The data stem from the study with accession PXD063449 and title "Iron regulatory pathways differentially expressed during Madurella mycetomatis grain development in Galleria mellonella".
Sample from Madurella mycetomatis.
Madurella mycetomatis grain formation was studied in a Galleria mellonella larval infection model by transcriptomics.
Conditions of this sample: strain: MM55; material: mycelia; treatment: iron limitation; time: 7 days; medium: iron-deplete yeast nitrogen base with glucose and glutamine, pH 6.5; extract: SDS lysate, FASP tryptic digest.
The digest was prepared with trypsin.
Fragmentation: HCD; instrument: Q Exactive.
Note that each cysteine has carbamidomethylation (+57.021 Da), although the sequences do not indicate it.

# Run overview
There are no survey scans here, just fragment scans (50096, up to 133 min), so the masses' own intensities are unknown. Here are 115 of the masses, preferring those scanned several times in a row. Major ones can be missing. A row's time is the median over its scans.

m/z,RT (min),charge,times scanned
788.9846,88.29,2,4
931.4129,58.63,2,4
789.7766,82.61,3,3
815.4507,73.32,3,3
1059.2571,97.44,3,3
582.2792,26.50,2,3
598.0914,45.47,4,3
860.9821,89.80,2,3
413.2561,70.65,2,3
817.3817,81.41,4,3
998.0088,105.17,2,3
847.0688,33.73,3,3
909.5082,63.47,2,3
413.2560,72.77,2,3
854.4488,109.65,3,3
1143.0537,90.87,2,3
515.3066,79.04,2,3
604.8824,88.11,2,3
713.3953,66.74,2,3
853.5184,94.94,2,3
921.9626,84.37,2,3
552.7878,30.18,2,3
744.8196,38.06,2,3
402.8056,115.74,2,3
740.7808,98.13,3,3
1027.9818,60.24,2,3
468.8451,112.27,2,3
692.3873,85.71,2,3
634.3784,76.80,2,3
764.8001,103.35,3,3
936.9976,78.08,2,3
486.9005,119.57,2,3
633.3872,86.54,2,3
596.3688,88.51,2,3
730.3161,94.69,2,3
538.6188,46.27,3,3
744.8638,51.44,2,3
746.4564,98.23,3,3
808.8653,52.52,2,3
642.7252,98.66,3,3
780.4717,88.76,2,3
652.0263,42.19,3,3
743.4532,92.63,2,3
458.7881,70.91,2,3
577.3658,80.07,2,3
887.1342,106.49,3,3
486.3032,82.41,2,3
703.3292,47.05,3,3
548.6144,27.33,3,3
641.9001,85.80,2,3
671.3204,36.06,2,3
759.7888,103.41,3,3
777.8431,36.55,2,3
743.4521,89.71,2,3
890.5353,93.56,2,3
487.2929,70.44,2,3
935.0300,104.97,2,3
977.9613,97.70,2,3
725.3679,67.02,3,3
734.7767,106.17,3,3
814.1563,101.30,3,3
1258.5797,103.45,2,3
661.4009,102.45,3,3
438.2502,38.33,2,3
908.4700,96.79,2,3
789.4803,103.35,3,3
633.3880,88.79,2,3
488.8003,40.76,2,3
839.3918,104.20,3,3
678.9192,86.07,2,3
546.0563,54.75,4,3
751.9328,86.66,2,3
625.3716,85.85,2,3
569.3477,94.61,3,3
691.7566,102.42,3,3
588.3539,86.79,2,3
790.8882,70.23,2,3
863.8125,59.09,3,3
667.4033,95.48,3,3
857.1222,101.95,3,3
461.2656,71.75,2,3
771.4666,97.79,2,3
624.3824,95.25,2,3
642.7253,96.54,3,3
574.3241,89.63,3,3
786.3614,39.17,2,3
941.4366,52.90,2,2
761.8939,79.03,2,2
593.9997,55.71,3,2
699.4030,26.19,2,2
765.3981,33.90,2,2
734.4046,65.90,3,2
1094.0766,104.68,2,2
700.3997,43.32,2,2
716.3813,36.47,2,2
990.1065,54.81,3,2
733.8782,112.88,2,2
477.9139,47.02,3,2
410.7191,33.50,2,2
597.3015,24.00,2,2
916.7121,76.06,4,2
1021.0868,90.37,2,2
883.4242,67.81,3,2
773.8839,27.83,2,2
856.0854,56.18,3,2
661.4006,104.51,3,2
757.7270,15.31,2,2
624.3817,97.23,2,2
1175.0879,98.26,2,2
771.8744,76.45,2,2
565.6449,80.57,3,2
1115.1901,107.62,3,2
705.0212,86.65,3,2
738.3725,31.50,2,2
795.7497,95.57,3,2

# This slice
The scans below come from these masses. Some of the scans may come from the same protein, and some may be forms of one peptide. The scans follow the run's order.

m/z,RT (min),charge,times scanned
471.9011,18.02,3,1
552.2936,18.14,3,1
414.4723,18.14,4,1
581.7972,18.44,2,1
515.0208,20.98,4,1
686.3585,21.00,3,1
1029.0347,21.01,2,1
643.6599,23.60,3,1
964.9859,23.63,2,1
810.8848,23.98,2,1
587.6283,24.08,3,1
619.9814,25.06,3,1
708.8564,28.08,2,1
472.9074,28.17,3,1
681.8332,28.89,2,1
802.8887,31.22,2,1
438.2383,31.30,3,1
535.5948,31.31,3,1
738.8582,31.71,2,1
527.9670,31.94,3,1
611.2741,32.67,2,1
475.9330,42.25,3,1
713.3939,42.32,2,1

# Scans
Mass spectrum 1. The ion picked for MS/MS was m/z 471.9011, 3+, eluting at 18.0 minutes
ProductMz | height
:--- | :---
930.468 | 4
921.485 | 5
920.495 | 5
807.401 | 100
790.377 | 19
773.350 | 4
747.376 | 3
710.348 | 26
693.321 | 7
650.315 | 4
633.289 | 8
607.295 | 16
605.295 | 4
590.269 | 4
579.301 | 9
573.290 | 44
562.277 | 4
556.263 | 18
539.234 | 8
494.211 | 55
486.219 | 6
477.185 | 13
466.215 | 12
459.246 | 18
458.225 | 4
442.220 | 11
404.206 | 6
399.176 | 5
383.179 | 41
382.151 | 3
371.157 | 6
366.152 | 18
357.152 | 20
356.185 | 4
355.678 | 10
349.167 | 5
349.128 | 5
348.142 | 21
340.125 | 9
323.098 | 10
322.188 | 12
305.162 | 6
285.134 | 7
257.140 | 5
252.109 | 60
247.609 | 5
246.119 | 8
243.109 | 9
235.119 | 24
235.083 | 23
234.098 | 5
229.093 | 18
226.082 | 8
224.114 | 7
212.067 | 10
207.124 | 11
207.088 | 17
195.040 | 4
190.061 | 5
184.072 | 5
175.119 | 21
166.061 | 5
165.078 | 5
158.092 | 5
Putative peptide: HNNQIPHNHFR 99%
What each peak is:
- 158.092: y1-NH3
- 175.119: y1
- 207.124: int(PH-CO)
- 224.114: a2
- 229.093: int(NN)
- 234.098: b2-H2O
- 235.083: b2-NH3
- 235.119: int(PH)
- 243.109: int(NQ)
- 247.609: b4(2+)
- 252.109: b2
- 257.140: int(HF-CO)
- 285.134: int(HF)
- 305.162: y2-NH3
- 322.188: y2
- 348.142: b3-H2O
- 349.128: b3-NH3
- 355.678: y5(2+)
- 357.152: int(NNQ)
- 366.152: b3
- 399.176: int(NHF)
- 404.206: y6(2+)
- 442.220: y3-NH3
- 459.246: y3
- 466.215: a4
- 477.185: b4-NH3
- 486.219: int(PHNH)
- 494.211: b4
- 556.263: y4-NH3
- 573.290: y4
- 579.301: a5
- 590.269: b5-NH3
- 607.295: b5
- 633.289: int(PHNHF)
- 693.321: y5-NH3
- 710.348: y5
- 790.377: y6-NH3
- 807.401: y6
- 920.495: y7

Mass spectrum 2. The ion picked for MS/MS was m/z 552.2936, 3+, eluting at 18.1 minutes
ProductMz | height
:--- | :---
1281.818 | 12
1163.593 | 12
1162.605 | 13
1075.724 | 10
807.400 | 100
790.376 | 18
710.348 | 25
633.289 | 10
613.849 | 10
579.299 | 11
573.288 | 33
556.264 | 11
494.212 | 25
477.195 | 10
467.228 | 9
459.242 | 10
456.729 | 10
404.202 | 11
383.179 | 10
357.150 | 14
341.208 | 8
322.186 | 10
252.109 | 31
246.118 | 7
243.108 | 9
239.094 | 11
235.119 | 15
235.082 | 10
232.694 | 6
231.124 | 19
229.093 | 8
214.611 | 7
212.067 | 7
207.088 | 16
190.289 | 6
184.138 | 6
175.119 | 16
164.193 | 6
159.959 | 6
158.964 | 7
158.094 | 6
Relative to scan 1, this peptide measures about 241.18 Da heavier. Shared peaks include that scan's y1, y2, y3, y4, y5, y6 and y6(2+).
Putative peptide: IKHNNQIPHNHFR 99%
What each peak is:
- 158.094: y1-NH3
- 175.119: y1
- 229.093: int(NN)
- 235.119: int(PH)
- 243.108: int(NQ)
- 252.109: int(HN)
- 322.186: y2
- 357.150: int(NNQ)
- 404.202: y6(2+)
- 459.242: y3
- 494.212: int(HNNQ)
- 556.264: y4-NH3
- 573.288: y4
- 633.289: int(PHNHF)
- 710.348: y5
- 790.376: y6-NH3
- 807.400: y6

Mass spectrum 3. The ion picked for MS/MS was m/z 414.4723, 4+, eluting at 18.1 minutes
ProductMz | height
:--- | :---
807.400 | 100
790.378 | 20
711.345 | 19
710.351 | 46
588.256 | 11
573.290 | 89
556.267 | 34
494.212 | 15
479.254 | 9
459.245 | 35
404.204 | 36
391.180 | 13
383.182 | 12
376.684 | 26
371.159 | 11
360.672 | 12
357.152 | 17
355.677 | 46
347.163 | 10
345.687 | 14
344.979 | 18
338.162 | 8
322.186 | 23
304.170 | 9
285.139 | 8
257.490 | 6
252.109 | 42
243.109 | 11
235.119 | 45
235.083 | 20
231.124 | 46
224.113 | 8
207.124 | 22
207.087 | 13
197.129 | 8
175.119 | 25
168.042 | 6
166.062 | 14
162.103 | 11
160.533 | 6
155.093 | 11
The same neutral mass as scan 2, at another charge and at about the same time. Recurring here: that scan's y1, y2, y3, y4, y5, y6 and y6(2+).
Putative peptide: IKHNNQIPHNHFR 99%
What each peak is:
- 175.119: y1
- 207.124: int(PH-CO)
- 224.113: int(HN-CO)
- 235.119: int(PH)
- 243.109: int(NQ)
- 252.109: int(HN)
- 304.170: b5(2+)
- 322.186: y2
- 347.163: y5-NH3(2+)
- 355.677: y5(2+)
- 357.152: int(NNQ)
- 404.204: y6(2+)
- 459.245: y3
- 494.212: int(HNNQ)
- 556.267: y4-NH3
- 573.290: y4
- 710.351: y5
- 790.378: y6-NH3
- 807.400: y6

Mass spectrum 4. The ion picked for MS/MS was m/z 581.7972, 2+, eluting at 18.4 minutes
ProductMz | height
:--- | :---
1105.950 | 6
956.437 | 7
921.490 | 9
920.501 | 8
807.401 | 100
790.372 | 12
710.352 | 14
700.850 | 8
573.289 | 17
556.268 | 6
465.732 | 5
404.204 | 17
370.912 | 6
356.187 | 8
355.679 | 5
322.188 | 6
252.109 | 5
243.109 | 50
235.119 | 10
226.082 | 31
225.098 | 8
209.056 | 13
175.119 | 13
Against scan 1, this peptide measures about 251.10 Da lighter. The peaks in common include scan 1's y1, y2, y4, y5, y5(2+), y6 and y6(2+). Moved by the same mass: scan 1's b4 to 243.109 (b2 here).
Putative peptide: NQIPHNHFR 99%
What each peak is:
- 175.119: y1
- 225.098: b2-H2O
- 226.082: b2-NH3
- 235.119: int(PH)
- 243.109: b2
- 252.109: int(HN)
- 322.188: y2
- 355.679: y5(2+)
- 404.204: y6(2+)
- 556.268: y4-NH3
- 573.289: y4
- 710.352: y5
- 790.372: y6-NH3
- 807.401: y6

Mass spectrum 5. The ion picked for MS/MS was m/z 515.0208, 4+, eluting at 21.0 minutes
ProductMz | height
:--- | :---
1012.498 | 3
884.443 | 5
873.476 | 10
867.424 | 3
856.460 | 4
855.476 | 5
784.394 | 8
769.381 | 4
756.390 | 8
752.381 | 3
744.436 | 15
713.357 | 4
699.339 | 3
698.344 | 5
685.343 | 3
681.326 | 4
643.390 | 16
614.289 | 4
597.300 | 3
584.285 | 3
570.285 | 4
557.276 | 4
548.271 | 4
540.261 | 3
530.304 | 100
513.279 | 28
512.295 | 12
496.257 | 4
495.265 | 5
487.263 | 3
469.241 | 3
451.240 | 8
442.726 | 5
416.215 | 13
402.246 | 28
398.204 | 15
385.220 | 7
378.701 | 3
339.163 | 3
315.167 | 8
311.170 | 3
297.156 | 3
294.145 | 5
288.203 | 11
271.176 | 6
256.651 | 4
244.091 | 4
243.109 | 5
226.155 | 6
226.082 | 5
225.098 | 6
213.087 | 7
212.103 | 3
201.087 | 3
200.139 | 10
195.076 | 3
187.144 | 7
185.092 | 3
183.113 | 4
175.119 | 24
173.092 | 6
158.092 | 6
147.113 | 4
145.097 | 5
Putative peptide: KADTPKDQQTAETIQNIR 99%
What each peak is:
- 145.097: int(TA-CO)
- 158.092: y1-NH3
- 173.092: int(TA)
- 175.119: y1
- 183.113: b2-NH3
- 200.139: b2
- 201.087: int(AE)
- 226.155: int(PK)
- 243.109: int(QN)
- 244.091: int(DQ)
- 271.176: y2-NH3
- 288.203: y2
- 297.156: b3-H2O
- 315.167: b3
- 378.701: b7(2+)
- 385.220: y3-NH3
- 398.204: b4-H2O
- 402.246: y3
- 416.215: b4
- 442.726: b8(2+)
- 469.241: int(PKDQ)
- 512.295: y4-H2O
- 513.279: y4-NH3
- 530.304: y4
- 548.271: b10-H2O(2+)
- 557.276: b10(2+)
- 584.285: b11-NH3(2+)
- 597.300: int(PKDQQ)
- 643.390: y5
- 698.344: int(PKDQQT)
- 699.339: b13-NH3(2+)
- 744.436: y6
- 756.390: b7
- 855.476: y7-H2O
- 856.460: y7-NH3
- 867.424: b8-NH3
- 873.476: y7
- 884.443: b8
- 1012.498: b9

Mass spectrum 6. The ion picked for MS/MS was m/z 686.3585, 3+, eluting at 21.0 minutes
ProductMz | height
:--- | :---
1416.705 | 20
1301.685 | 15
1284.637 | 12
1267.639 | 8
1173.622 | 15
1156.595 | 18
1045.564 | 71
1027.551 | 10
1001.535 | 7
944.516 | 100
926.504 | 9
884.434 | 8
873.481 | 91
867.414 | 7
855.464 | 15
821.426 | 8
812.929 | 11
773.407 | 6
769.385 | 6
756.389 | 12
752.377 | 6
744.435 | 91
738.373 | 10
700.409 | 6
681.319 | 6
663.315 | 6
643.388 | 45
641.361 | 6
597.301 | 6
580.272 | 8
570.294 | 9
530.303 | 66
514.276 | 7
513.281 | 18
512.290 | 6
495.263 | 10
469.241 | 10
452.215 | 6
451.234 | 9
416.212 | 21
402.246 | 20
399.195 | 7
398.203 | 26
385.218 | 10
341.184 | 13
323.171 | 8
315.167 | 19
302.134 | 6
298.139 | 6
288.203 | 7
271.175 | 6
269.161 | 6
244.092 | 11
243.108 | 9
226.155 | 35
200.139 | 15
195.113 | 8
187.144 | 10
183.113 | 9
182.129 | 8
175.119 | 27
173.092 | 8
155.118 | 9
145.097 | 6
Same neutral mass as scan 5, in a different charge state and at about the same time. Shared peaks include scan 5's b7, y1, y2, y3, y4, y5, y6 and y7.
Putative peptide: KADTPKDQQTAETIQNIR 99%
What each peak is:
- 145.097: int(TA-CO)
- 173.092: int(TA)
- 175.119: y1
- 182.129: b2-H2O
- 183.113: b2-NH3
- 200.139: b2
- 226.155: int(PK)
- 243.108: int(QN)
- 244.092: int(DQ)
- 271.175: y2-NH3
- 288.203: y2
- 298.139: b3-NH3
- 302.134: int(TAE)
- 315.167: b3
- 341.184: int(PKD)
- 385.218: y3-NH3
- 398.203: b4-H2O
- 402.246: y3
- 416.212: b4
- 469.241: int(PKDQ)
- 512.290: y4-H2O
- 513.281: y4-NH3
- 514.276: y9-H2O(2+)
- 530.303: y4
- 597.301: int(PKDQQ)
- 641.361: b6
- 643.388: y5
- 738.373: b7-H2O
- 744.435: y6
- 756.389: b7
- 821.426: y14(2+)
- 855.464: y7-H2O
- 867.414: b8-NH3
- 873.481: y7
- 926.504: y8-H2O
- 944.516: y8
- 1027.551: y9-H2O
- 1045.564: y9
- 1156.595: y10-NH3
- 1173.622: y10
- 1301.685: y11
- 1416.705: y12

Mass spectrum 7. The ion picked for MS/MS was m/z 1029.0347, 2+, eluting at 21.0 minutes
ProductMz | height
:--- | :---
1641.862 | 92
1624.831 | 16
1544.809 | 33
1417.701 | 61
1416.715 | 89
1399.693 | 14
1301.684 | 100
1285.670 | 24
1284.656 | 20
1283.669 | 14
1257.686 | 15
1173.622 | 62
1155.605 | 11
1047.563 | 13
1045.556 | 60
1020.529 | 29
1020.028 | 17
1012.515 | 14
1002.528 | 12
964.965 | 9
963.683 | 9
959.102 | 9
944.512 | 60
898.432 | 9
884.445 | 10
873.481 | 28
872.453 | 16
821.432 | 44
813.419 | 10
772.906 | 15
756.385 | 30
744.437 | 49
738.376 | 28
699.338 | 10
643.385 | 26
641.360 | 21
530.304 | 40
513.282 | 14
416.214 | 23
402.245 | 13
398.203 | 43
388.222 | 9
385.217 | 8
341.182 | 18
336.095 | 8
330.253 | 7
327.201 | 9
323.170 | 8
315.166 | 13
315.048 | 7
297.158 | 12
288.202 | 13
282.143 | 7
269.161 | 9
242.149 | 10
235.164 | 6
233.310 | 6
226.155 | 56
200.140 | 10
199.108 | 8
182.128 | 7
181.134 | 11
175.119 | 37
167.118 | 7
The same neutral mass as scan 5, at another charge and at about the same time. Recurring here: that scan's b9, y1, y2, y3, y4, y5, y6 and y7.
Putative peptide: KADTPKDQQTAETIQNIR 99%
What each peak is:
- 175.119: y1
- 182.128: b2-H2O
- 199.108: int(TP)
- 200.140: b2
- 226.155: int(PK)
- 242.149: int(IQ)
- 288.202: y2
- 297.158: b3-H2O
- 315.166: b3
- 327.201: int(TPK)
- 341.182: int(PKD)
- 385.217: y3-NH3
- 388.222: a4
- 398.203: b4-H2O
- 402.245: y3
- 416.214: b4
- 513.282: y4-NH3
- 530.304: y4
- 641.360: b6
- 643.385: y5
- 699.338: b13-NH3(2+)
- 738.376: b7-H2O
- 744.437: y6
- 756.385: b7
- 772.906: y13(2+)
- 821.432: y14(2+)
- 873.481: y7
- 884.445: b8
- 944.512: y8
- 1012.515: b9
- 1020.028: p-H2O(2+)
- 1020.529: p-NH3(2+)
- 1045.556: y9
- 1155.605: y10-H2O
- 1173.622: y10
- 1283.669: y11-H2O
- 1284.656: y11-NH3
- 1285.670: y11-NH3 isotope
- 1301.684: y11
- 1399.693: y12-NH3
- 1416.715: y12
- 1544.809: y13
- 1624.831: y14-NH3
- 1641.862: y14

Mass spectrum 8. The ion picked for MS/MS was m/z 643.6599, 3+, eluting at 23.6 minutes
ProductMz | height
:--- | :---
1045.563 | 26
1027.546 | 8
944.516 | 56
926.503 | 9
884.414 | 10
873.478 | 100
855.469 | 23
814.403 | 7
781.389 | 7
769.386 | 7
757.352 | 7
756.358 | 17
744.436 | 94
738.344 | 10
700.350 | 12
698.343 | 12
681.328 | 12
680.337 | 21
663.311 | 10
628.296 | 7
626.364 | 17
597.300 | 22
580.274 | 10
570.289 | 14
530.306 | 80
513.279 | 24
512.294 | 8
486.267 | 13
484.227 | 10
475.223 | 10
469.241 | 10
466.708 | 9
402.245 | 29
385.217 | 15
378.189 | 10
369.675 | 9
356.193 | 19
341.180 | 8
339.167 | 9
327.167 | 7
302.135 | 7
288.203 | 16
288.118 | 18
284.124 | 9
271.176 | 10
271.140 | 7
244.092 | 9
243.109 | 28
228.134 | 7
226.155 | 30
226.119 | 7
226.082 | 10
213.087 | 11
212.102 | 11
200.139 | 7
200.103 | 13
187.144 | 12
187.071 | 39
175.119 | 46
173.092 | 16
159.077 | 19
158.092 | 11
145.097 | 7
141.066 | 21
Compared with scan 6, this peptide measures about 128.10 Da lighter. The peaks in common include scan 6's y1, y2, y3, y4, y6, y7, y8 and y9. Shifted by that mass: scan 6's b3 to 187.071 (b2 here), b4 to 288.118 (b3 here), b7 to 628.296 (b6 here).
Putative peptide: ADTPKDQQTAETIQNIR 99%
What each peak is:
- 145.097: int(TA-CO)
- 158.092: y1-NH3
- 159.077: a2
- 173.092: int(TA)
- 175.119: y1
- 187.071: b2
- 200.139: int(NI-CO)
- 226.155: int(PK)
- 228.134: int(NI)
- 243.109: int(QN)
- 244.092: int(DQ)
- 271.176: y2-NH3
- 284.124: int(TAE-H2O)
- 288.118: b3
- 288.203: y2
- 302.135: int(TAE)
- 341.180: int(PKD)
- 356.193: int(IQN)
- 369.675: b7-H2O(2+)
- 385.217: y3-NH3
- 402.245: y3
- 469.241: int(PKDQ)
- 484.227: b9-H2O(2+)
- 512.294: y4-H2O
- 513.279: y4-NH3
- 530.306: y4
- 597.300: int(PKDQQ)
- 626.364: y5-NH3
- 628.296: b6
- 698.343: int(PKDQQT)
- 738.344: b7-H2O
- 744.436: y6
- 756.358: b7
- 855.469: y7-H2O
- 873.478: y7
- 884.414: b8
- 926.503: y8-H2O
- 944.516: y8
- 1027.546: y9-H2O
- 1045.563: y9

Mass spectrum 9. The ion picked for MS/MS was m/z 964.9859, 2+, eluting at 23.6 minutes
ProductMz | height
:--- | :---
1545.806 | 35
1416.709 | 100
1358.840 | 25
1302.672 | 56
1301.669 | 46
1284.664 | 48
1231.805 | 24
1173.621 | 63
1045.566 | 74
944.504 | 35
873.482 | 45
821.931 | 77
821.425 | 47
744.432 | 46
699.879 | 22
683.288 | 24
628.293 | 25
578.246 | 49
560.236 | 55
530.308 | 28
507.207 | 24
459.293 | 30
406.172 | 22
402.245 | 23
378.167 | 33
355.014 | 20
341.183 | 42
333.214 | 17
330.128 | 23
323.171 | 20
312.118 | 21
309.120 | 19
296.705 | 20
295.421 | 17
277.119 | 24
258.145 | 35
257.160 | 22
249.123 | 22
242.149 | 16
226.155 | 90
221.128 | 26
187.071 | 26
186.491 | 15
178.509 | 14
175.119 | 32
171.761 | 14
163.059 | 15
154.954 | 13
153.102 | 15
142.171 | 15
The same neutral mass as scan 8, in a different charge state and at about the same time. The peaks in common include that scan's b6, y1, y3, y4, y6, y7, y8 and y9.
Putative peptide: ADTPKDQQTAETIQNIR 99%
What each peak is:
- 175.119: y1
- 187.071: b2
- 341.183: int(PKD)
- 402.245: y3
- 530.308: y4
- 628.293: b6
- 744.432: y6
- 821.425: y14(2+)
- 821.931: y14(2+) isotope
- 873.482: y7
- 944.504: y8
- 1045.566: y9
- 1173.621: y10
- 1284.664: y11-NH3
- 1301.669: y11
- 1302.672: y11 isotope
- 1416.709: y12

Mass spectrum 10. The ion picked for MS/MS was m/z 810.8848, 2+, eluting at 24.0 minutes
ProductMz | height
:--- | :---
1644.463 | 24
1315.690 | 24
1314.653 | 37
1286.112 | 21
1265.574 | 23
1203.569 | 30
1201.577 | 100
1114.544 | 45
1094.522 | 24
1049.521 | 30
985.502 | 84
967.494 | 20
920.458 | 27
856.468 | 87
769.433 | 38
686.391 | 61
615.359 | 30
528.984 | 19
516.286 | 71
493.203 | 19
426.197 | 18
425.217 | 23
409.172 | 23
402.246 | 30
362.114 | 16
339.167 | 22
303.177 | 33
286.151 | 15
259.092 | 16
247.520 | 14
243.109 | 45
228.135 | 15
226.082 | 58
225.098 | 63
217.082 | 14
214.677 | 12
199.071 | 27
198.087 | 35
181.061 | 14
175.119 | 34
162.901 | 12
Putative peptide: QNLSEESM[Oxidation]AVNVQR 99%
What each peak is:
- 175.119: y1
- 199.071: int(SE-H2O)
- 217.082: int(SE)
- 225.098: b2-H2O
- 226.082: b2-NH3
- 228.135: int(NL)
- 243.109: b2
- 259.092: int(EE)
- 286.151: y2-NH3
- 303.177: y2
- 339.167: b3-NH3
- 402.246: y3
- 425.217: b4-H2O
- 426.197: b4-NH3
- 516.286: y4
- 615.359: y5
- 686.391: y6
- 769.433: y7-CH4SO
- 856.468: y8-CH4SO
- 920.458: y8
- 985.502: y9-CH4SO
- 1049.521: y9
- 1114.544: y10-CH4SO
- 1201.577: y11-CH4SO
- 1265.574: y11

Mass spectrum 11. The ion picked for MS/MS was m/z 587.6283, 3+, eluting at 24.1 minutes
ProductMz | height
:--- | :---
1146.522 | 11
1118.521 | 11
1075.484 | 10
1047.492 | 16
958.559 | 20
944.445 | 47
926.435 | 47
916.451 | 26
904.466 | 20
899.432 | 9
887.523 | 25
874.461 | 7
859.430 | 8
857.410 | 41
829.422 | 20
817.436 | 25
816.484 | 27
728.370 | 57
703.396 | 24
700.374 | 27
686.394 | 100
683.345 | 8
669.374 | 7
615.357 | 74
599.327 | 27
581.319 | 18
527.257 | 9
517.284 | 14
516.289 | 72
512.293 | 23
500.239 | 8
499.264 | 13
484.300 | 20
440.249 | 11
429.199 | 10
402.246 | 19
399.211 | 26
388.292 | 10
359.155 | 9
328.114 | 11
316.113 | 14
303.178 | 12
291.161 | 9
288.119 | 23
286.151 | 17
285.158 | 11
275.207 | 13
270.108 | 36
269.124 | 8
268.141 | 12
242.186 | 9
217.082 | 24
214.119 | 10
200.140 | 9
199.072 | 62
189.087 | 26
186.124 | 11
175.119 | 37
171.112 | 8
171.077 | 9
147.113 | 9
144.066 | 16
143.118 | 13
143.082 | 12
Against scan 10, this peptide measures about 140.11 Da heavier. Recurring here: scan 10's y1, y2, y3, y4, y5 and y6.
Putative peptide: RQNLSEESMAVNVQR 99%
What each peak is:
- 143.118: int(AV-CO)
- 171.112: int(AV)
- 175.119: y1
- 186.124: int(VN-CO)
- 189.087: int(SE-CO)
- 199.072: int(SE-H2O)
- 214.119: int(VN)
- 217.082: int(SE)
- 268.141: b2-NH3
- 285.158: int(AVN)
- 286.151: y2-NH3
- 291.161: b5-H2O(2+)
- 303.178: y2
- 399.211: b3
- 402.246: y3
- 484.300: a4
- 499.264: y4-NH3
- 512.293: b4
- 516.289: y4
- 581.319: b5-H2O
- 599.327: b5
- 615.357: y5
- 669.374: y6-NH3
- 686.394: y6
- 700.374: a6
- 728.370: b6
- 817.436: y7
- 829.422: a7
- 857.410: b7
- 904.466: y8
- 916.451: a8
- 926.435: b8-H2O
- 944.445: b8
- 1047.492: a9
- 1075.484: b9
- 1118.521: a10
- 1146.522: b10

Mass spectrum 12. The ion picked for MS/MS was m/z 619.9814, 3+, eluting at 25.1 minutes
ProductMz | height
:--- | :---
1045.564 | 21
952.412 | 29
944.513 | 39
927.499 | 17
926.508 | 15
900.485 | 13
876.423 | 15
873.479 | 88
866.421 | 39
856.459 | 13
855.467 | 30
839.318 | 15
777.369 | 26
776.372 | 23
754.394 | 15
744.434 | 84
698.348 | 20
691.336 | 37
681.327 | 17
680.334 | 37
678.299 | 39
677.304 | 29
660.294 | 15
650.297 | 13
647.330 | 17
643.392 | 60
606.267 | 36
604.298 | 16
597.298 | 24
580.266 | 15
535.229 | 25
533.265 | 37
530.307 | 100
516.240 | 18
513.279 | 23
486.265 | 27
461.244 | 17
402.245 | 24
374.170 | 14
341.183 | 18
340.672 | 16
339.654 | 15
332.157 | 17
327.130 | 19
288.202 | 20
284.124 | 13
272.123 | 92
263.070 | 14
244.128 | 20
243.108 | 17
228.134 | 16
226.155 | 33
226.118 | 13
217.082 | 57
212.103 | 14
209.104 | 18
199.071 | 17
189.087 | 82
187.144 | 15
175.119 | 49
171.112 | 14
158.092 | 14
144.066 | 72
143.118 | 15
Relative to scan 9, the neutral mass is about 71.03 Da lighter. Shared peaks include that scan's y1, y3, y4, y6, y7, y8 and y9.
Putative peptide: DTPKDQQTAETIQNIR 99%
What each peak is:
- 158.092: y1-NH3
- 175.119: y1
- 189.087: a2
- 199.071: b2-H2O
- 217.082: b2
- 226.155: int(PK)
- 228.134: int(NI)
- 243.108: int(QN)
- 244.128: int(KD)
- 288.202: y2
- 341.183: int(PKD)
- 402.245: y3
- 513.279: y4-NH3
- 530.307: y4
- 597.298: int(PKDQQ)
- 643.392: y5
- 698.348: int(PKDQQT)
- 744.434: y6
- 855.467: y7-H2O
- 856.459: y7-NH3
- 873.479: y7
- 926.508: y8-H2O
- 927.499: y8-NH3
- 944.513: y8
- 1045.564: y9

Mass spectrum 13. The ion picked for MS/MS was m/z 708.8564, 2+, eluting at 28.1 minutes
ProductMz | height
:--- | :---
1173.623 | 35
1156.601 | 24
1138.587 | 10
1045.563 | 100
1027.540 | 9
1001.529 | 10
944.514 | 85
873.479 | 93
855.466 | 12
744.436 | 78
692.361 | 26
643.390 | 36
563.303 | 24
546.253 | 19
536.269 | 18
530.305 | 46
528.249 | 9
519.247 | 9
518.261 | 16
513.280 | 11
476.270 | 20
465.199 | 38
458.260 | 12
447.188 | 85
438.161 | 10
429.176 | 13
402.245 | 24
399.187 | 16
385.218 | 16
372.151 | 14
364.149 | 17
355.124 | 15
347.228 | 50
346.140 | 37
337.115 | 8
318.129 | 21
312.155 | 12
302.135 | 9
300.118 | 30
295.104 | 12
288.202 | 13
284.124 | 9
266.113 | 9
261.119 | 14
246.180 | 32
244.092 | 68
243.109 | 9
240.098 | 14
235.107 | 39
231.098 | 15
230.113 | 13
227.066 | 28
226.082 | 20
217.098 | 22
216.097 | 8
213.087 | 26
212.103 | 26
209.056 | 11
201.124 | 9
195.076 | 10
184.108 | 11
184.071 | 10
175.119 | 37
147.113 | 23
Relative to scan 12, this peptide measures about 441.22 Da lighter. Recurring here: scan 12's y2, y3, y4, y5, y6, y7, y8 and y9.
Putative peptide: DQQTAETIQNIR 99%
What each peak is:
- 175.119: y1
- 212.103: int(QT-H2O)
- 213.087: int(ET-H2O)
- 216.097: a2
- 226.082: b2-H2O
- 227.066: b2-NH3
- 230.113: int(QT)
- 231.098: int(ET)
- 243.109: int(QN)
- 244.092: b2
- 284.124: int(TAE-H2O)
- 288.202: y2
- 302.135: int(TAE)
- 355.124: b3-NH3
- 372.151: b3
- 385.218: y3-NH3
- 402.245: y3
- 513.280: y4-NH3
- 530.305: y4
- 643.390: y5
- 744.436: y6
- 855.466: y7-H2O
- 873.479: y7
- 944.514: y8
- 1045.563: y9
- 1156.601: y10-NH3
- 1173.623: y10

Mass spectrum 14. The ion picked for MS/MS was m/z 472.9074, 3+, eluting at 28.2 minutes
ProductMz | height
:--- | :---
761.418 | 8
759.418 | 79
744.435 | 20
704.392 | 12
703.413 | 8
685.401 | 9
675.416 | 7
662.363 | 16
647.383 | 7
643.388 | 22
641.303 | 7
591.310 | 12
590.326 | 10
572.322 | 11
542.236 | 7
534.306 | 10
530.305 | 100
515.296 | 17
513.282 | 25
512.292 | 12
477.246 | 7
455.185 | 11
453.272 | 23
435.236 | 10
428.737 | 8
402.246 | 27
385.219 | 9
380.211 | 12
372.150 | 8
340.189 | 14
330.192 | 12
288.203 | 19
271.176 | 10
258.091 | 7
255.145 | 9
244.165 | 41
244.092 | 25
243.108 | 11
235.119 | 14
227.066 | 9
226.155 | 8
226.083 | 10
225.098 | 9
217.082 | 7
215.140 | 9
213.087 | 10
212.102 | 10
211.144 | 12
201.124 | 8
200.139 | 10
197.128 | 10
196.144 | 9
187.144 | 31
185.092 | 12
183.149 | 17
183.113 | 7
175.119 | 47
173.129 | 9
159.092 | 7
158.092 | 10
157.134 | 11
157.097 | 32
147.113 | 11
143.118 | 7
Same neutral mass as scan 13, in a different charge state and at about the same time. The peaks in common include that scan's b2, b3, y1, y2, y3, y4, y5 and y6.
Putative peptide: DQQTAETIQNIR 99%
What each peak is:
- 158.092: y1-NH3
- 175.119: y1
- 226.083: b2-H2O
- 227.066: b2-NH3
- 244.092: b2
- 271.176: y2-NH3
- 288.203: y2
- 372.150: b3
- 385.219: y3-NH3
- 402.246: y3
- 455.185: b4-H2O
- 512.292: y4-H2O
- 513.282: y4-NH3
- 530.305: y4
- 643.388: y5
- 744.435: y6

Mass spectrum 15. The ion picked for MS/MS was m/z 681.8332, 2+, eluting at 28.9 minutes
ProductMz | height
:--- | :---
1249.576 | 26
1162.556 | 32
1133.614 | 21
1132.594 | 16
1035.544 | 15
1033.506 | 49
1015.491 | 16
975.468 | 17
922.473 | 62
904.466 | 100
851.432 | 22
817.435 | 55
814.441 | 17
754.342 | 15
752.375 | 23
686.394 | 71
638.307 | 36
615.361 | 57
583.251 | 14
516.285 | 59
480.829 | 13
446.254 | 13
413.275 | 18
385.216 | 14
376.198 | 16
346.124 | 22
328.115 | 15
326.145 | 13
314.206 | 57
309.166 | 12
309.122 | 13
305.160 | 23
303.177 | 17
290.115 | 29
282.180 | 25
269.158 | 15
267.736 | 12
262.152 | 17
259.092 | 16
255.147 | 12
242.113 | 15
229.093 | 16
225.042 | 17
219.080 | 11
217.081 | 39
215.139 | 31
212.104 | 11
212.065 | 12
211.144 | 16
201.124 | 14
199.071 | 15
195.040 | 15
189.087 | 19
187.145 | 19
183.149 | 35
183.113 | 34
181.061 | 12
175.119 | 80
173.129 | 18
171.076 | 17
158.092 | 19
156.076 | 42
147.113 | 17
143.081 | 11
Compared with scan 11, the neutral mass is about 398.21 Da lighter. Recurring here: scan 11's y1, y2, y4, y5, y6, y7 and y8.
Putative peptide: LSEESMAVNVQR 90%
What each peak is:
- 158.092: y1-NH3
- 173.129: a2
- 175.119: y1
- 183.113: b2-H2O
- 189.087: int(SE-CO)
- 199.071: int(SE-H2O)
- 201.124: b2
- 217.081: int(SE)
- 219.080: int(SM)
- 259.092: int(EE)
- 290.115: int(SMA)
- 303.177: y2
- 328.115: int(SEE-H2O)
- 346.124: int(SEE)
- 385.216: y3-NH3
- 516.285: y4
- 615.361: y5
- 686.394: y6
- 817.435: y7
- 904.466: y8
- 1015.491: y9-H2O
- 1033.506: y9
- 1162.556: y10
- 1249.576: y11

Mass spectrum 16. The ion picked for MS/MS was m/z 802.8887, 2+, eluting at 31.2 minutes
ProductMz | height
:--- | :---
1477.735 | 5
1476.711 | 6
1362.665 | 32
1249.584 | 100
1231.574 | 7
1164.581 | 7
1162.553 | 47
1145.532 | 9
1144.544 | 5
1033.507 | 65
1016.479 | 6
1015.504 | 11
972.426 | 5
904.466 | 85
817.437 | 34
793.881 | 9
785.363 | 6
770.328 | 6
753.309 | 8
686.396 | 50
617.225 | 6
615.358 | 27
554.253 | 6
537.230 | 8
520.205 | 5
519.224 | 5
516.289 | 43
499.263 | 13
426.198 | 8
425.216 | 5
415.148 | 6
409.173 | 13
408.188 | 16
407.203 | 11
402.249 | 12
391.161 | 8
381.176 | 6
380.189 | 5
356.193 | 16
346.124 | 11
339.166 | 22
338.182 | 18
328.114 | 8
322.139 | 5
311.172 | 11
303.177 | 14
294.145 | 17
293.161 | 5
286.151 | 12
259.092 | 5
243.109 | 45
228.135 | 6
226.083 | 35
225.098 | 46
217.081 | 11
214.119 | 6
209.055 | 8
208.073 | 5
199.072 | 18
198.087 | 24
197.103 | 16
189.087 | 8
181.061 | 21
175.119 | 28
Relative to scan 10, the neutral mass is about 15.99 Da lighter. Recurring here: scan 10's b2, y1, y2, y3, y4, y5 and y6. Moved by the same mass: that scan's y8 to 904.466, y9 to 1033.507, y11 to 1249.584.
Putative peptide: QNLSEESMAVNVQR 99%
What each peak is:
- 175.119: y1
- 189.087: int(SE-CO)
- 199.072: int(SE-H2O)
- 214.119: int(VN)
- 217.081: int(SE)
- 225.098: b2-H2O
- 226.083: b2-NH3
- 228.135: int(NL)
- 243.109: b2
- 259.092: int(EE)
- 286.151: y2-NH3
- 303.177: y2
- 328.114: int(SEE-H2O)
- 338.182: b3-H2O
- 339.166: b3-NH3
- 346.124: int(SEE)
- 356.193: b3
- 402.249: y3
- 425.216: b4-H2O
- 426.198: b4-NH3
- 499.263: y4-NH3
- 516.289: y4
- 554.253: b5-H2O
- 615.358: y5
- 686.396: y6
- 770.328: b7-H2O
- 793.881: p-H2O(2+)
- 817.437: y7
- 904.466: y8
- 1015.504: y9-H2O
- 1016.479: y9-NH3
- 1033.507: y9
- 1144.544: y10-H2O
- 1145.532: y10-NH3
- 1162.553: y10
- 1231.574: y11-H2O
- 1249.584: y11
- 1362.665: y12
- 1476.711: y13

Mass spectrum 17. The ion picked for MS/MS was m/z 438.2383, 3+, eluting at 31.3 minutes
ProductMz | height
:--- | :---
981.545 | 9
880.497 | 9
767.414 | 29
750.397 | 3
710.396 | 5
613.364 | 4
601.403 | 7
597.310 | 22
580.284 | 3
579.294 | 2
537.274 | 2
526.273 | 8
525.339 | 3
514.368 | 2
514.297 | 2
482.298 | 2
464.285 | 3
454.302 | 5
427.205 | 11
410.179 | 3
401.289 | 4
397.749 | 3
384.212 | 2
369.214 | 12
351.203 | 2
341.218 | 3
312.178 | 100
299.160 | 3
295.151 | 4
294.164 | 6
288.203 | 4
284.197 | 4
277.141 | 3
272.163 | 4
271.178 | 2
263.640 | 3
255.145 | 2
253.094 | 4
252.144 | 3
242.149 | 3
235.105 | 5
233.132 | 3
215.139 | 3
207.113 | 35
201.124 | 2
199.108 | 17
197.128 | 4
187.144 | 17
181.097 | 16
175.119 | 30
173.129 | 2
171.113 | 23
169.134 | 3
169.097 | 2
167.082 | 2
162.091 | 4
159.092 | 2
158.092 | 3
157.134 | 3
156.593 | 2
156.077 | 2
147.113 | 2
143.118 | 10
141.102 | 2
Putative peptide: YAPTIGIAVDHR 99%
What each peak is:
- 141.102: int(AP-CO)
- 143.118: int(IG-CO)
- 156.593: y2(2+)
- 158.092: y1-NH3
- 169.097: int(AP)
- 171.113: int(IG)
- 175.119: y1
- 181.097: int(PT-H2O)
- 187.144: int(TI-CO)
- 197.128: int(TI-H2O)
- 199.108: int(PT)
- 207.113: a2
- 215.139: int(TI)
- 235.105: b2
- 242.149: int(GIA)
- 253.094: int(DH)
- 263.640: y4(2+)
- 284.197: int(IGI)
- 295.151: y2-NH3
- 299.160: y5(2+)
- 312.178: y2
- 341.218: int(GIAV)
- 369.214: int(PTIG)
- 384.212: y7(2+)
- 410.179: y3-NH3
- 427.205: y3
- 482.298: int(PTIGI)
- 526.273: y4
- 579.294: y5-H2O
- 580.284: y5-NH3
- 597.310: y5
- 710.396: y6
- 767.414: y7
- 880.497: y8
- 981.545: y9

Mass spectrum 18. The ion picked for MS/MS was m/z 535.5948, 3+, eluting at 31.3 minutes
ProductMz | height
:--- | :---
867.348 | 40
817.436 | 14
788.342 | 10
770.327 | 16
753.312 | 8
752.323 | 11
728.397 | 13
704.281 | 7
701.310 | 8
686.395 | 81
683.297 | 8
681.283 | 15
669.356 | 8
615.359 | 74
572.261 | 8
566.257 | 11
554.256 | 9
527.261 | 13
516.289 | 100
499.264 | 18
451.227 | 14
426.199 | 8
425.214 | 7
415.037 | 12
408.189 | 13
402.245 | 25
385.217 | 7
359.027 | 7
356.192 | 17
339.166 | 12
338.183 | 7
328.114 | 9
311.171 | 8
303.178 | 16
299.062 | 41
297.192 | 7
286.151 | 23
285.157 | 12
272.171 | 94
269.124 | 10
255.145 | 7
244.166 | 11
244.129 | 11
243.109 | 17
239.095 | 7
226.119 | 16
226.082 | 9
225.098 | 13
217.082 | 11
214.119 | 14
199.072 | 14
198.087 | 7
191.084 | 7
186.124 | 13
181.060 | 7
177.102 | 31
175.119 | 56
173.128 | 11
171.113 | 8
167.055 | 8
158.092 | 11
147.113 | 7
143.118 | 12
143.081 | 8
Same neutral mass as scan 16, in a different charge state and at about the same time. Recurring here: scan 16's b3, y1, y2, y3, y4, y5, y6 and y7.
Putative peptide: QNLSEESMAVNVQR 99%
What each peak is:
- 143.118: int(AV-CO)
- 158.092: y1-NH3
- 171.113: int(AV)
- 175.119: y1
- 186.124: int(VN-CO)
- 199.072: int(SE-H2O)
- 214.119: int(VN)
- 217.082: int(SE)
- 225.098: b2-H2O
- 226.082: b2-NH3
- 243.109: b2
- 285.157: int(AVN)
- 286.151: y2-NH3
- 303.178: y2
- 338.183: b3-H2O
- 339.166: b3-NH3
- 356.192: b3
- 385.217: y3-NH3
- 402.245: y3
- 425.214: b4-H2O
- 426.199: b4-NH3
- 499.264: y4-NH3
- 516.289: y4
- 554.256: b5-H2O
- 615.359: y5
- 683.297: b6-H2O
- 686.395: y6
- 701.310: b6
- 770.327: b7-H2O
- 788.342: b7
- 817.436: y7
Probable second peptide in the scan: GFGEDDFER, 2+, precursor 536.22. Ions: y3 451.227, y4 566.257, y5 681.283, y7 867.348

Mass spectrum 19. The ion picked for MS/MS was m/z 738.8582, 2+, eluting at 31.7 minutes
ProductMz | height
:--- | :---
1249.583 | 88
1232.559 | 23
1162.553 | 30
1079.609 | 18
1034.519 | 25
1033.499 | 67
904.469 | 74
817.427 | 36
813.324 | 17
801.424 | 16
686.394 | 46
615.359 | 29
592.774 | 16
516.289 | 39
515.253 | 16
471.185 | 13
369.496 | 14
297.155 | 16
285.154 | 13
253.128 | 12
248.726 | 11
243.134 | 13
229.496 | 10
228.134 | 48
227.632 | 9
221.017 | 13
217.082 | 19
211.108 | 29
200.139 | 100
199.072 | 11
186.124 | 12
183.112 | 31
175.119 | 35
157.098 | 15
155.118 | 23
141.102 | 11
Compared with scan 15, the neutral mass is about 114.05 Da heavier. Recurring here: scan 15's y4, y5, y6, y7, y8, y9, y10 and y11.
Putative peptide: NLSEESMAVNVQR 99%
What each peak is:
- 175.119: y1
- 199.072: int(SE-H2O)
- 200.139: a2
- 211.108: b2-NH3
- 217.082: int(SE)
- 228.134: b2
- 285.154: int(AVN)
- 297.155: b3-H2O
- 516.289: y4
- 615.359: y5
- 686.394: y6
- 817.427: y7
- 904.469: y8
- 1033.499: y9
- 1162.553: y10
- 1232.559: y11-NH3
- 1249.583: y11

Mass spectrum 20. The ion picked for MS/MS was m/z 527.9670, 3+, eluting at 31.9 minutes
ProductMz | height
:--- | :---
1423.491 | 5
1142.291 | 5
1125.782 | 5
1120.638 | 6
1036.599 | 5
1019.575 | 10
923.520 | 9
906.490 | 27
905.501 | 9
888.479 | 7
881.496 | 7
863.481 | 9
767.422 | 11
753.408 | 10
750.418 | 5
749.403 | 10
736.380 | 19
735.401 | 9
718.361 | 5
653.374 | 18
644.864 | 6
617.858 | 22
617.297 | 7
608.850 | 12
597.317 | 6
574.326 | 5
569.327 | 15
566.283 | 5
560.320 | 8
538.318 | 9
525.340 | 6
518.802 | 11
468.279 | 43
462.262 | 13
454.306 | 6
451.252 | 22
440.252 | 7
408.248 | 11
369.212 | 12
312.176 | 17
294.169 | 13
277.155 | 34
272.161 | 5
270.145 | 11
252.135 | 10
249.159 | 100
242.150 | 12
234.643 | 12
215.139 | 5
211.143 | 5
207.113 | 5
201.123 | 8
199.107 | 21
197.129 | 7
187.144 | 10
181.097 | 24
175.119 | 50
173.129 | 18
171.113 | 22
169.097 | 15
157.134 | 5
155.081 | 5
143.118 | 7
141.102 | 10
Against scan 17, the neutral mass is about 269.19 Da heavier. The peaks in common include scan 17's y1. Shifted by that mass, divided by the ion's charge: scan 17's y7 to 1036.599 (y9 here), y7(2+) to 518.802 (y9(2+) here).
Putative peptide: LYAPTIGIAVDHRR 99%
What each peak is:
- 141.102: int(AP-CO)
- 143.118: int(IG-CO)
- 169.097: int(AP)
- 171.113: int(IG)
- 175.119: y1
- 181.097: int(PT-H2O)
- 187.144: int(TI-CO)
- 197.129: int(TI-H2O)
- 199.107: int(PT)
- 215.139: int(TI)
- 234.643: y3(2+)
- 242.150: int(GIA)
- 249.159: a2
- 252.135: int(APT-H2O)
- 270.145: int(APT)
- 272.161: int(TIG)
- 277.155: b2
- 294.169: int(HR)
- 369.212: int(PTIG)
- 451.252: y3-NH3
- 462.262: y8(2+)
- 468.279: y3
- 518.802: y9(2+)
- 560.320: y10-H2O(2+)
- 566.283: y4-NH3
- 569.327: y10(2+)
- 608.850: y11-H2O(2+)
- 617.858: y11(2+)
- 644.864: y12-NH3(2+)
- 653.374: y12(2+)
- 735.401: y6-H2O
- 736.380: y6-NH3
- 753.408: y6
- 905.501: y8-H2O
- 906.490: y8-NH3
- 923.520: y8
- 1019.575: y9-NH3
- 1036.599: y9

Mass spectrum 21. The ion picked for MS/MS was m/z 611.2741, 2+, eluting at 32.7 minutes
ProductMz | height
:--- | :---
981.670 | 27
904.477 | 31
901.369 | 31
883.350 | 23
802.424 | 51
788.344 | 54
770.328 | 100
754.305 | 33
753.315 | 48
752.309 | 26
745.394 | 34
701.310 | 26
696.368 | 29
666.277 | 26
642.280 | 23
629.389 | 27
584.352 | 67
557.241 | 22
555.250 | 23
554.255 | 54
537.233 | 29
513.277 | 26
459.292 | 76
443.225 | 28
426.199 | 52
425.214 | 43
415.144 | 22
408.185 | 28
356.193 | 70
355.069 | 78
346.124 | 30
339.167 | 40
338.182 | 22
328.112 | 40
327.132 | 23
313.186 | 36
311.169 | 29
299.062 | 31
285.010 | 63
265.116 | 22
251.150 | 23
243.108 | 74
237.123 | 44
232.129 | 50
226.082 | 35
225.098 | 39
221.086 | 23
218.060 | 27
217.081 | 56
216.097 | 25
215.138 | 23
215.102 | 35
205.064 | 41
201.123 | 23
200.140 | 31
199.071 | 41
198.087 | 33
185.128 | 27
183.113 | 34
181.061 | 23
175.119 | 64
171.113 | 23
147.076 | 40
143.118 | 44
Against scan 18, the neutral mass is about 383.23 Da lighter. The peaks in common include that scan's b2, b3, b6 and b7. Shifted by that mass: scan 18's y5 to 232.129 (y2 here).
Putative peptide: QNLSEESMAVN 99%
What each peak is:
- 215.102: y2-NH3
- 225.098: b2-H2O
- 226.082: b2-NH3
- 232.129: y2
- 243.108: b2
- 328.112: int(SEE-H2O)
- 338.182: b3-H2O
- 339.167: b3-NH3
- 346.124: int(SEE)
- 356.193: b3
- 425.214: b4-H2O
- 426.199: b4-NH3
- 443.225: b4
- 554.255: b5-H2O
- 701.310: b6
- 770.328: b7-H2O
- 788.344: b7
- 901.369: b8-H2O

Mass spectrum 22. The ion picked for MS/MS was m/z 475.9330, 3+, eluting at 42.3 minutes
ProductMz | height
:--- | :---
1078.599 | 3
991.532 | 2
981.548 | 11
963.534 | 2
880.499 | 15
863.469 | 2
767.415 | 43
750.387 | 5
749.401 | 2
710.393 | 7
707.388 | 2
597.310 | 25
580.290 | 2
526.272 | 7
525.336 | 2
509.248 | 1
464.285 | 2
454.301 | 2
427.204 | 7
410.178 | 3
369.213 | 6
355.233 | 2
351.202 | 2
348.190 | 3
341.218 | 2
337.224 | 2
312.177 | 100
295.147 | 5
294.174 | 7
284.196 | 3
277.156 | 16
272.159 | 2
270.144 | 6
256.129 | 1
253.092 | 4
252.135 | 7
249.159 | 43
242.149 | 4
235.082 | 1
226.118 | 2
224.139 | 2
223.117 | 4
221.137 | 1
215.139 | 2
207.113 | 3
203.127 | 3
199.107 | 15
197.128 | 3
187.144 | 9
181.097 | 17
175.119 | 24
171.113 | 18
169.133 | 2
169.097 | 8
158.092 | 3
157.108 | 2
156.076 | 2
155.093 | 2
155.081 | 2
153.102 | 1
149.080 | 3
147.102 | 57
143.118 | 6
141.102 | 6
Relative to scan 17, this peptide measures about 113.08 Da heavier. Recurring here: that scan's y2, y3, y4, y5, y6, y7, y8 and y9. Shifted by that mass: scan 17's b2 to 348.190 (b3 here).
Putative peptide: LYAPTIGIAVDHR 99%
What each peak is:
- 141.102: int(AP-CO)
- 143.118: int(IG-CO)
- 157.108: y1-H2O
- 158.092: y1-NH3
- 169.097: int(AP)
- 171.113: int(IG)
- 175.119: y1
- 181.097: int(PT-H2O)
- 187.144: int(TI-CO)
- 197.128: int(TI-H2O)
- 199.107: int(PT)
- 215.139: int(TI)
- 242.149: int(GIA)
- 249.159: a2
- 252.135: int(APT-H2O)
- 253.092: int(DH)
- 270.144: int(APT)
- 272.159: int(TIG)
- 277.156: b2
- 284.196: int(IGI)
- 295.147: y2-NH3
- 312.177: y2
- 341.218: int(GIAV)
- 348.190: b3
- 355.233: int(IGIA)
- 369.213: int(PTIG)
- 410.178: y3-NH3
- 427.204: y3
- 509.248: y4-NH3
- 526.272: y4
- 597.310: y5
- 710.393: y6
- 749.401: y7-H2O
- 750.387: y7-NH3
- 767.415: y7
- 863.469: y8-NH3
- 880.499: y8
- 963.534: y9-H2O
- 981.548: y9
- 1078.599: y10

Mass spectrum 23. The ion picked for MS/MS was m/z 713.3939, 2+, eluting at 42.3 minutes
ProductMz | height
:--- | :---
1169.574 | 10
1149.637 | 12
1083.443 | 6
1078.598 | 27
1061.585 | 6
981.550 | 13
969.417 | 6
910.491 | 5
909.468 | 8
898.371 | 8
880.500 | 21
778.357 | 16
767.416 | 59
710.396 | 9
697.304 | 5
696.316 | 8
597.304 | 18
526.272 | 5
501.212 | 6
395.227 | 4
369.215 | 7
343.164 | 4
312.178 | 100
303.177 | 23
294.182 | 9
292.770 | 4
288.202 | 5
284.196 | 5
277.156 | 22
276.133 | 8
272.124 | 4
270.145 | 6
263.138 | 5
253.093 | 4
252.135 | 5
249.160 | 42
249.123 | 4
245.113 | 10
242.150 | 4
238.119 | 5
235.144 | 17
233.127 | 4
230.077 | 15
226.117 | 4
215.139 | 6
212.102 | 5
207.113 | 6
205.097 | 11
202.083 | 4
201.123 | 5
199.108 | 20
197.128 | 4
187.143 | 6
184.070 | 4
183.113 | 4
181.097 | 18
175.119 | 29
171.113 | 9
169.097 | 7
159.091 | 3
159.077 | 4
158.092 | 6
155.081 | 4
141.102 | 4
Same neutral mass as scan 22, at another charge and at about the same time. The peaks in common include scan 22's y2, y4, y5, y6, y7, y8, y9 and y10.
Putative peptide: LYAPTIGIAVDHR 99%
What each peak is:
- 141.102: int(AP-CO)
- 158.092: y1-NH3
- 169.097: int(AP)
- 171.113: int(IG)
- 175.119: y1
- 181.097: int(PT-H2O)
- 187.143: int(TI-CO)
- 197.128: int(TI-H2O)
- 199.108: int(PT)
- 215.139: int(TI)
- 242.150: int(GIA)
- 249.160: a2
- 252.135: int(APT-H2O)
- 253.093: int(DH)
- 270.145: int(APT)
- 277.156: b2
- 284.196: int(IGI)
- 312.178: y2
- 369.215: int(PTIG)
- 526.272: y4
- 597.304: y5
- 710.396: y6
- 767.416: y7
- 880.500: y8
- 981.550: y9
- 1061.585: y10-NH3
- 1078.598: y10
- 1149.637: y11

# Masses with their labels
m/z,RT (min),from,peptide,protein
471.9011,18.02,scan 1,HNNQIPHNHFR,60S ribosomal protein L13 (A0A175VQB2)
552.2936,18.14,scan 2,IKHNNQIPHNHFR,60S ribosomal protein L13 (A0A175VQB2)
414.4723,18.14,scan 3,IKHNNQIPHNHFR,60S ribosomal protein L13 (A0A175VQB2)
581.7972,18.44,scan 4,NQIPHNHFR,60S ribosomal protein L13 (A0A175VQB2)
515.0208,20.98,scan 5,KADTPKDQQTAETIQNIR,60S ribosomal protein L13 (A0A175VQB2)
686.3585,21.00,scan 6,KADTPKDQQTAETIQNIR,60S ribosomal protein L13 (A0A175VQB2)
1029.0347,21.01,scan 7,KADTPKDQQTAETIQNIR,60S ribosomal protein L13 (A0A175VQB2)
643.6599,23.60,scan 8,ADTPKDQQTAETIQNIR,60S ribosomal protein L13 (A0A175VQB2)
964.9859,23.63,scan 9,ADTPKDQQTAETIQNIR,60S ribosomal protein L13 (A0A175VQB2)
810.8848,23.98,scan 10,QNLSEESM[Oxidation]AVNVQR,60S ribosomal protein L13 (A0A175VQB2)
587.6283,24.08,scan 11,RQNLSEESMAVNVQR,60S ribosomal protein L13 (A0A175VQB2)
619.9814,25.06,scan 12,DTPKDQQTAETIQNIR,60S ribosomal protein L13 (A0A175VQB2)
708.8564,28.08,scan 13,DQQTAETIQNIR,60S ribosomal protein L13 (A0A175VQB2)
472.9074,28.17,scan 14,DQQTAETIQNIR,60S ribosomal protein L13 (A0A175VQB2)
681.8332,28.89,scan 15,LSEESMAVNVQR,60S ribosomal protein L13 (A0A175VQB2)
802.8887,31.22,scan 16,QNLSEESMAVNVQR,60S ribosomal protein L13 (A0A175VQB2)
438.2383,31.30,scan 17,YAPTIGIAVDHR,60S ribosomal protein L13 (A0A175VQB2)
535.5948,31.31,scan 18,QNLSEESMAVNVQR,60S ribosomal protein L13 (A0A175VQB2)
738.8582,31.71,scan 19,NLSEESMAVNVQR,60S ribosomal protein L13 (A0A175VQB2)
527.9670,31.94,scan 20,LYAPTIGIAVDHRR,60S ribosomal protein L13 (A0A175VQB2)
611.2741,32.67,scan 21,QNLSEESMAVN,60S ribosomal protein L13 (A0A175VQB2)
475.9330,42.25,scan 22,LYAPTIGIAVDHR,60S ribosomal protein L13 (A0A175VQB2)
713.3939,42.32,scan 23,LYAPTIGIAVDHR,60S ribosomal protein L13 (A0A175VQB2)

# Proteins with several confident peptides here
- Scans 1, 2, 3, 4, 5, 6, 7, 8, 9, 10, 11, 12, 13, 14, 15, 16, 17, 18, 19, 20, 21, 22 and 23: 15 peptides of 60S ribosomal protein L13 (MMYC01_210216, A0A175VQB2). These scans cover residues 2-14, 87-114 and 134-151 of its 212 residues.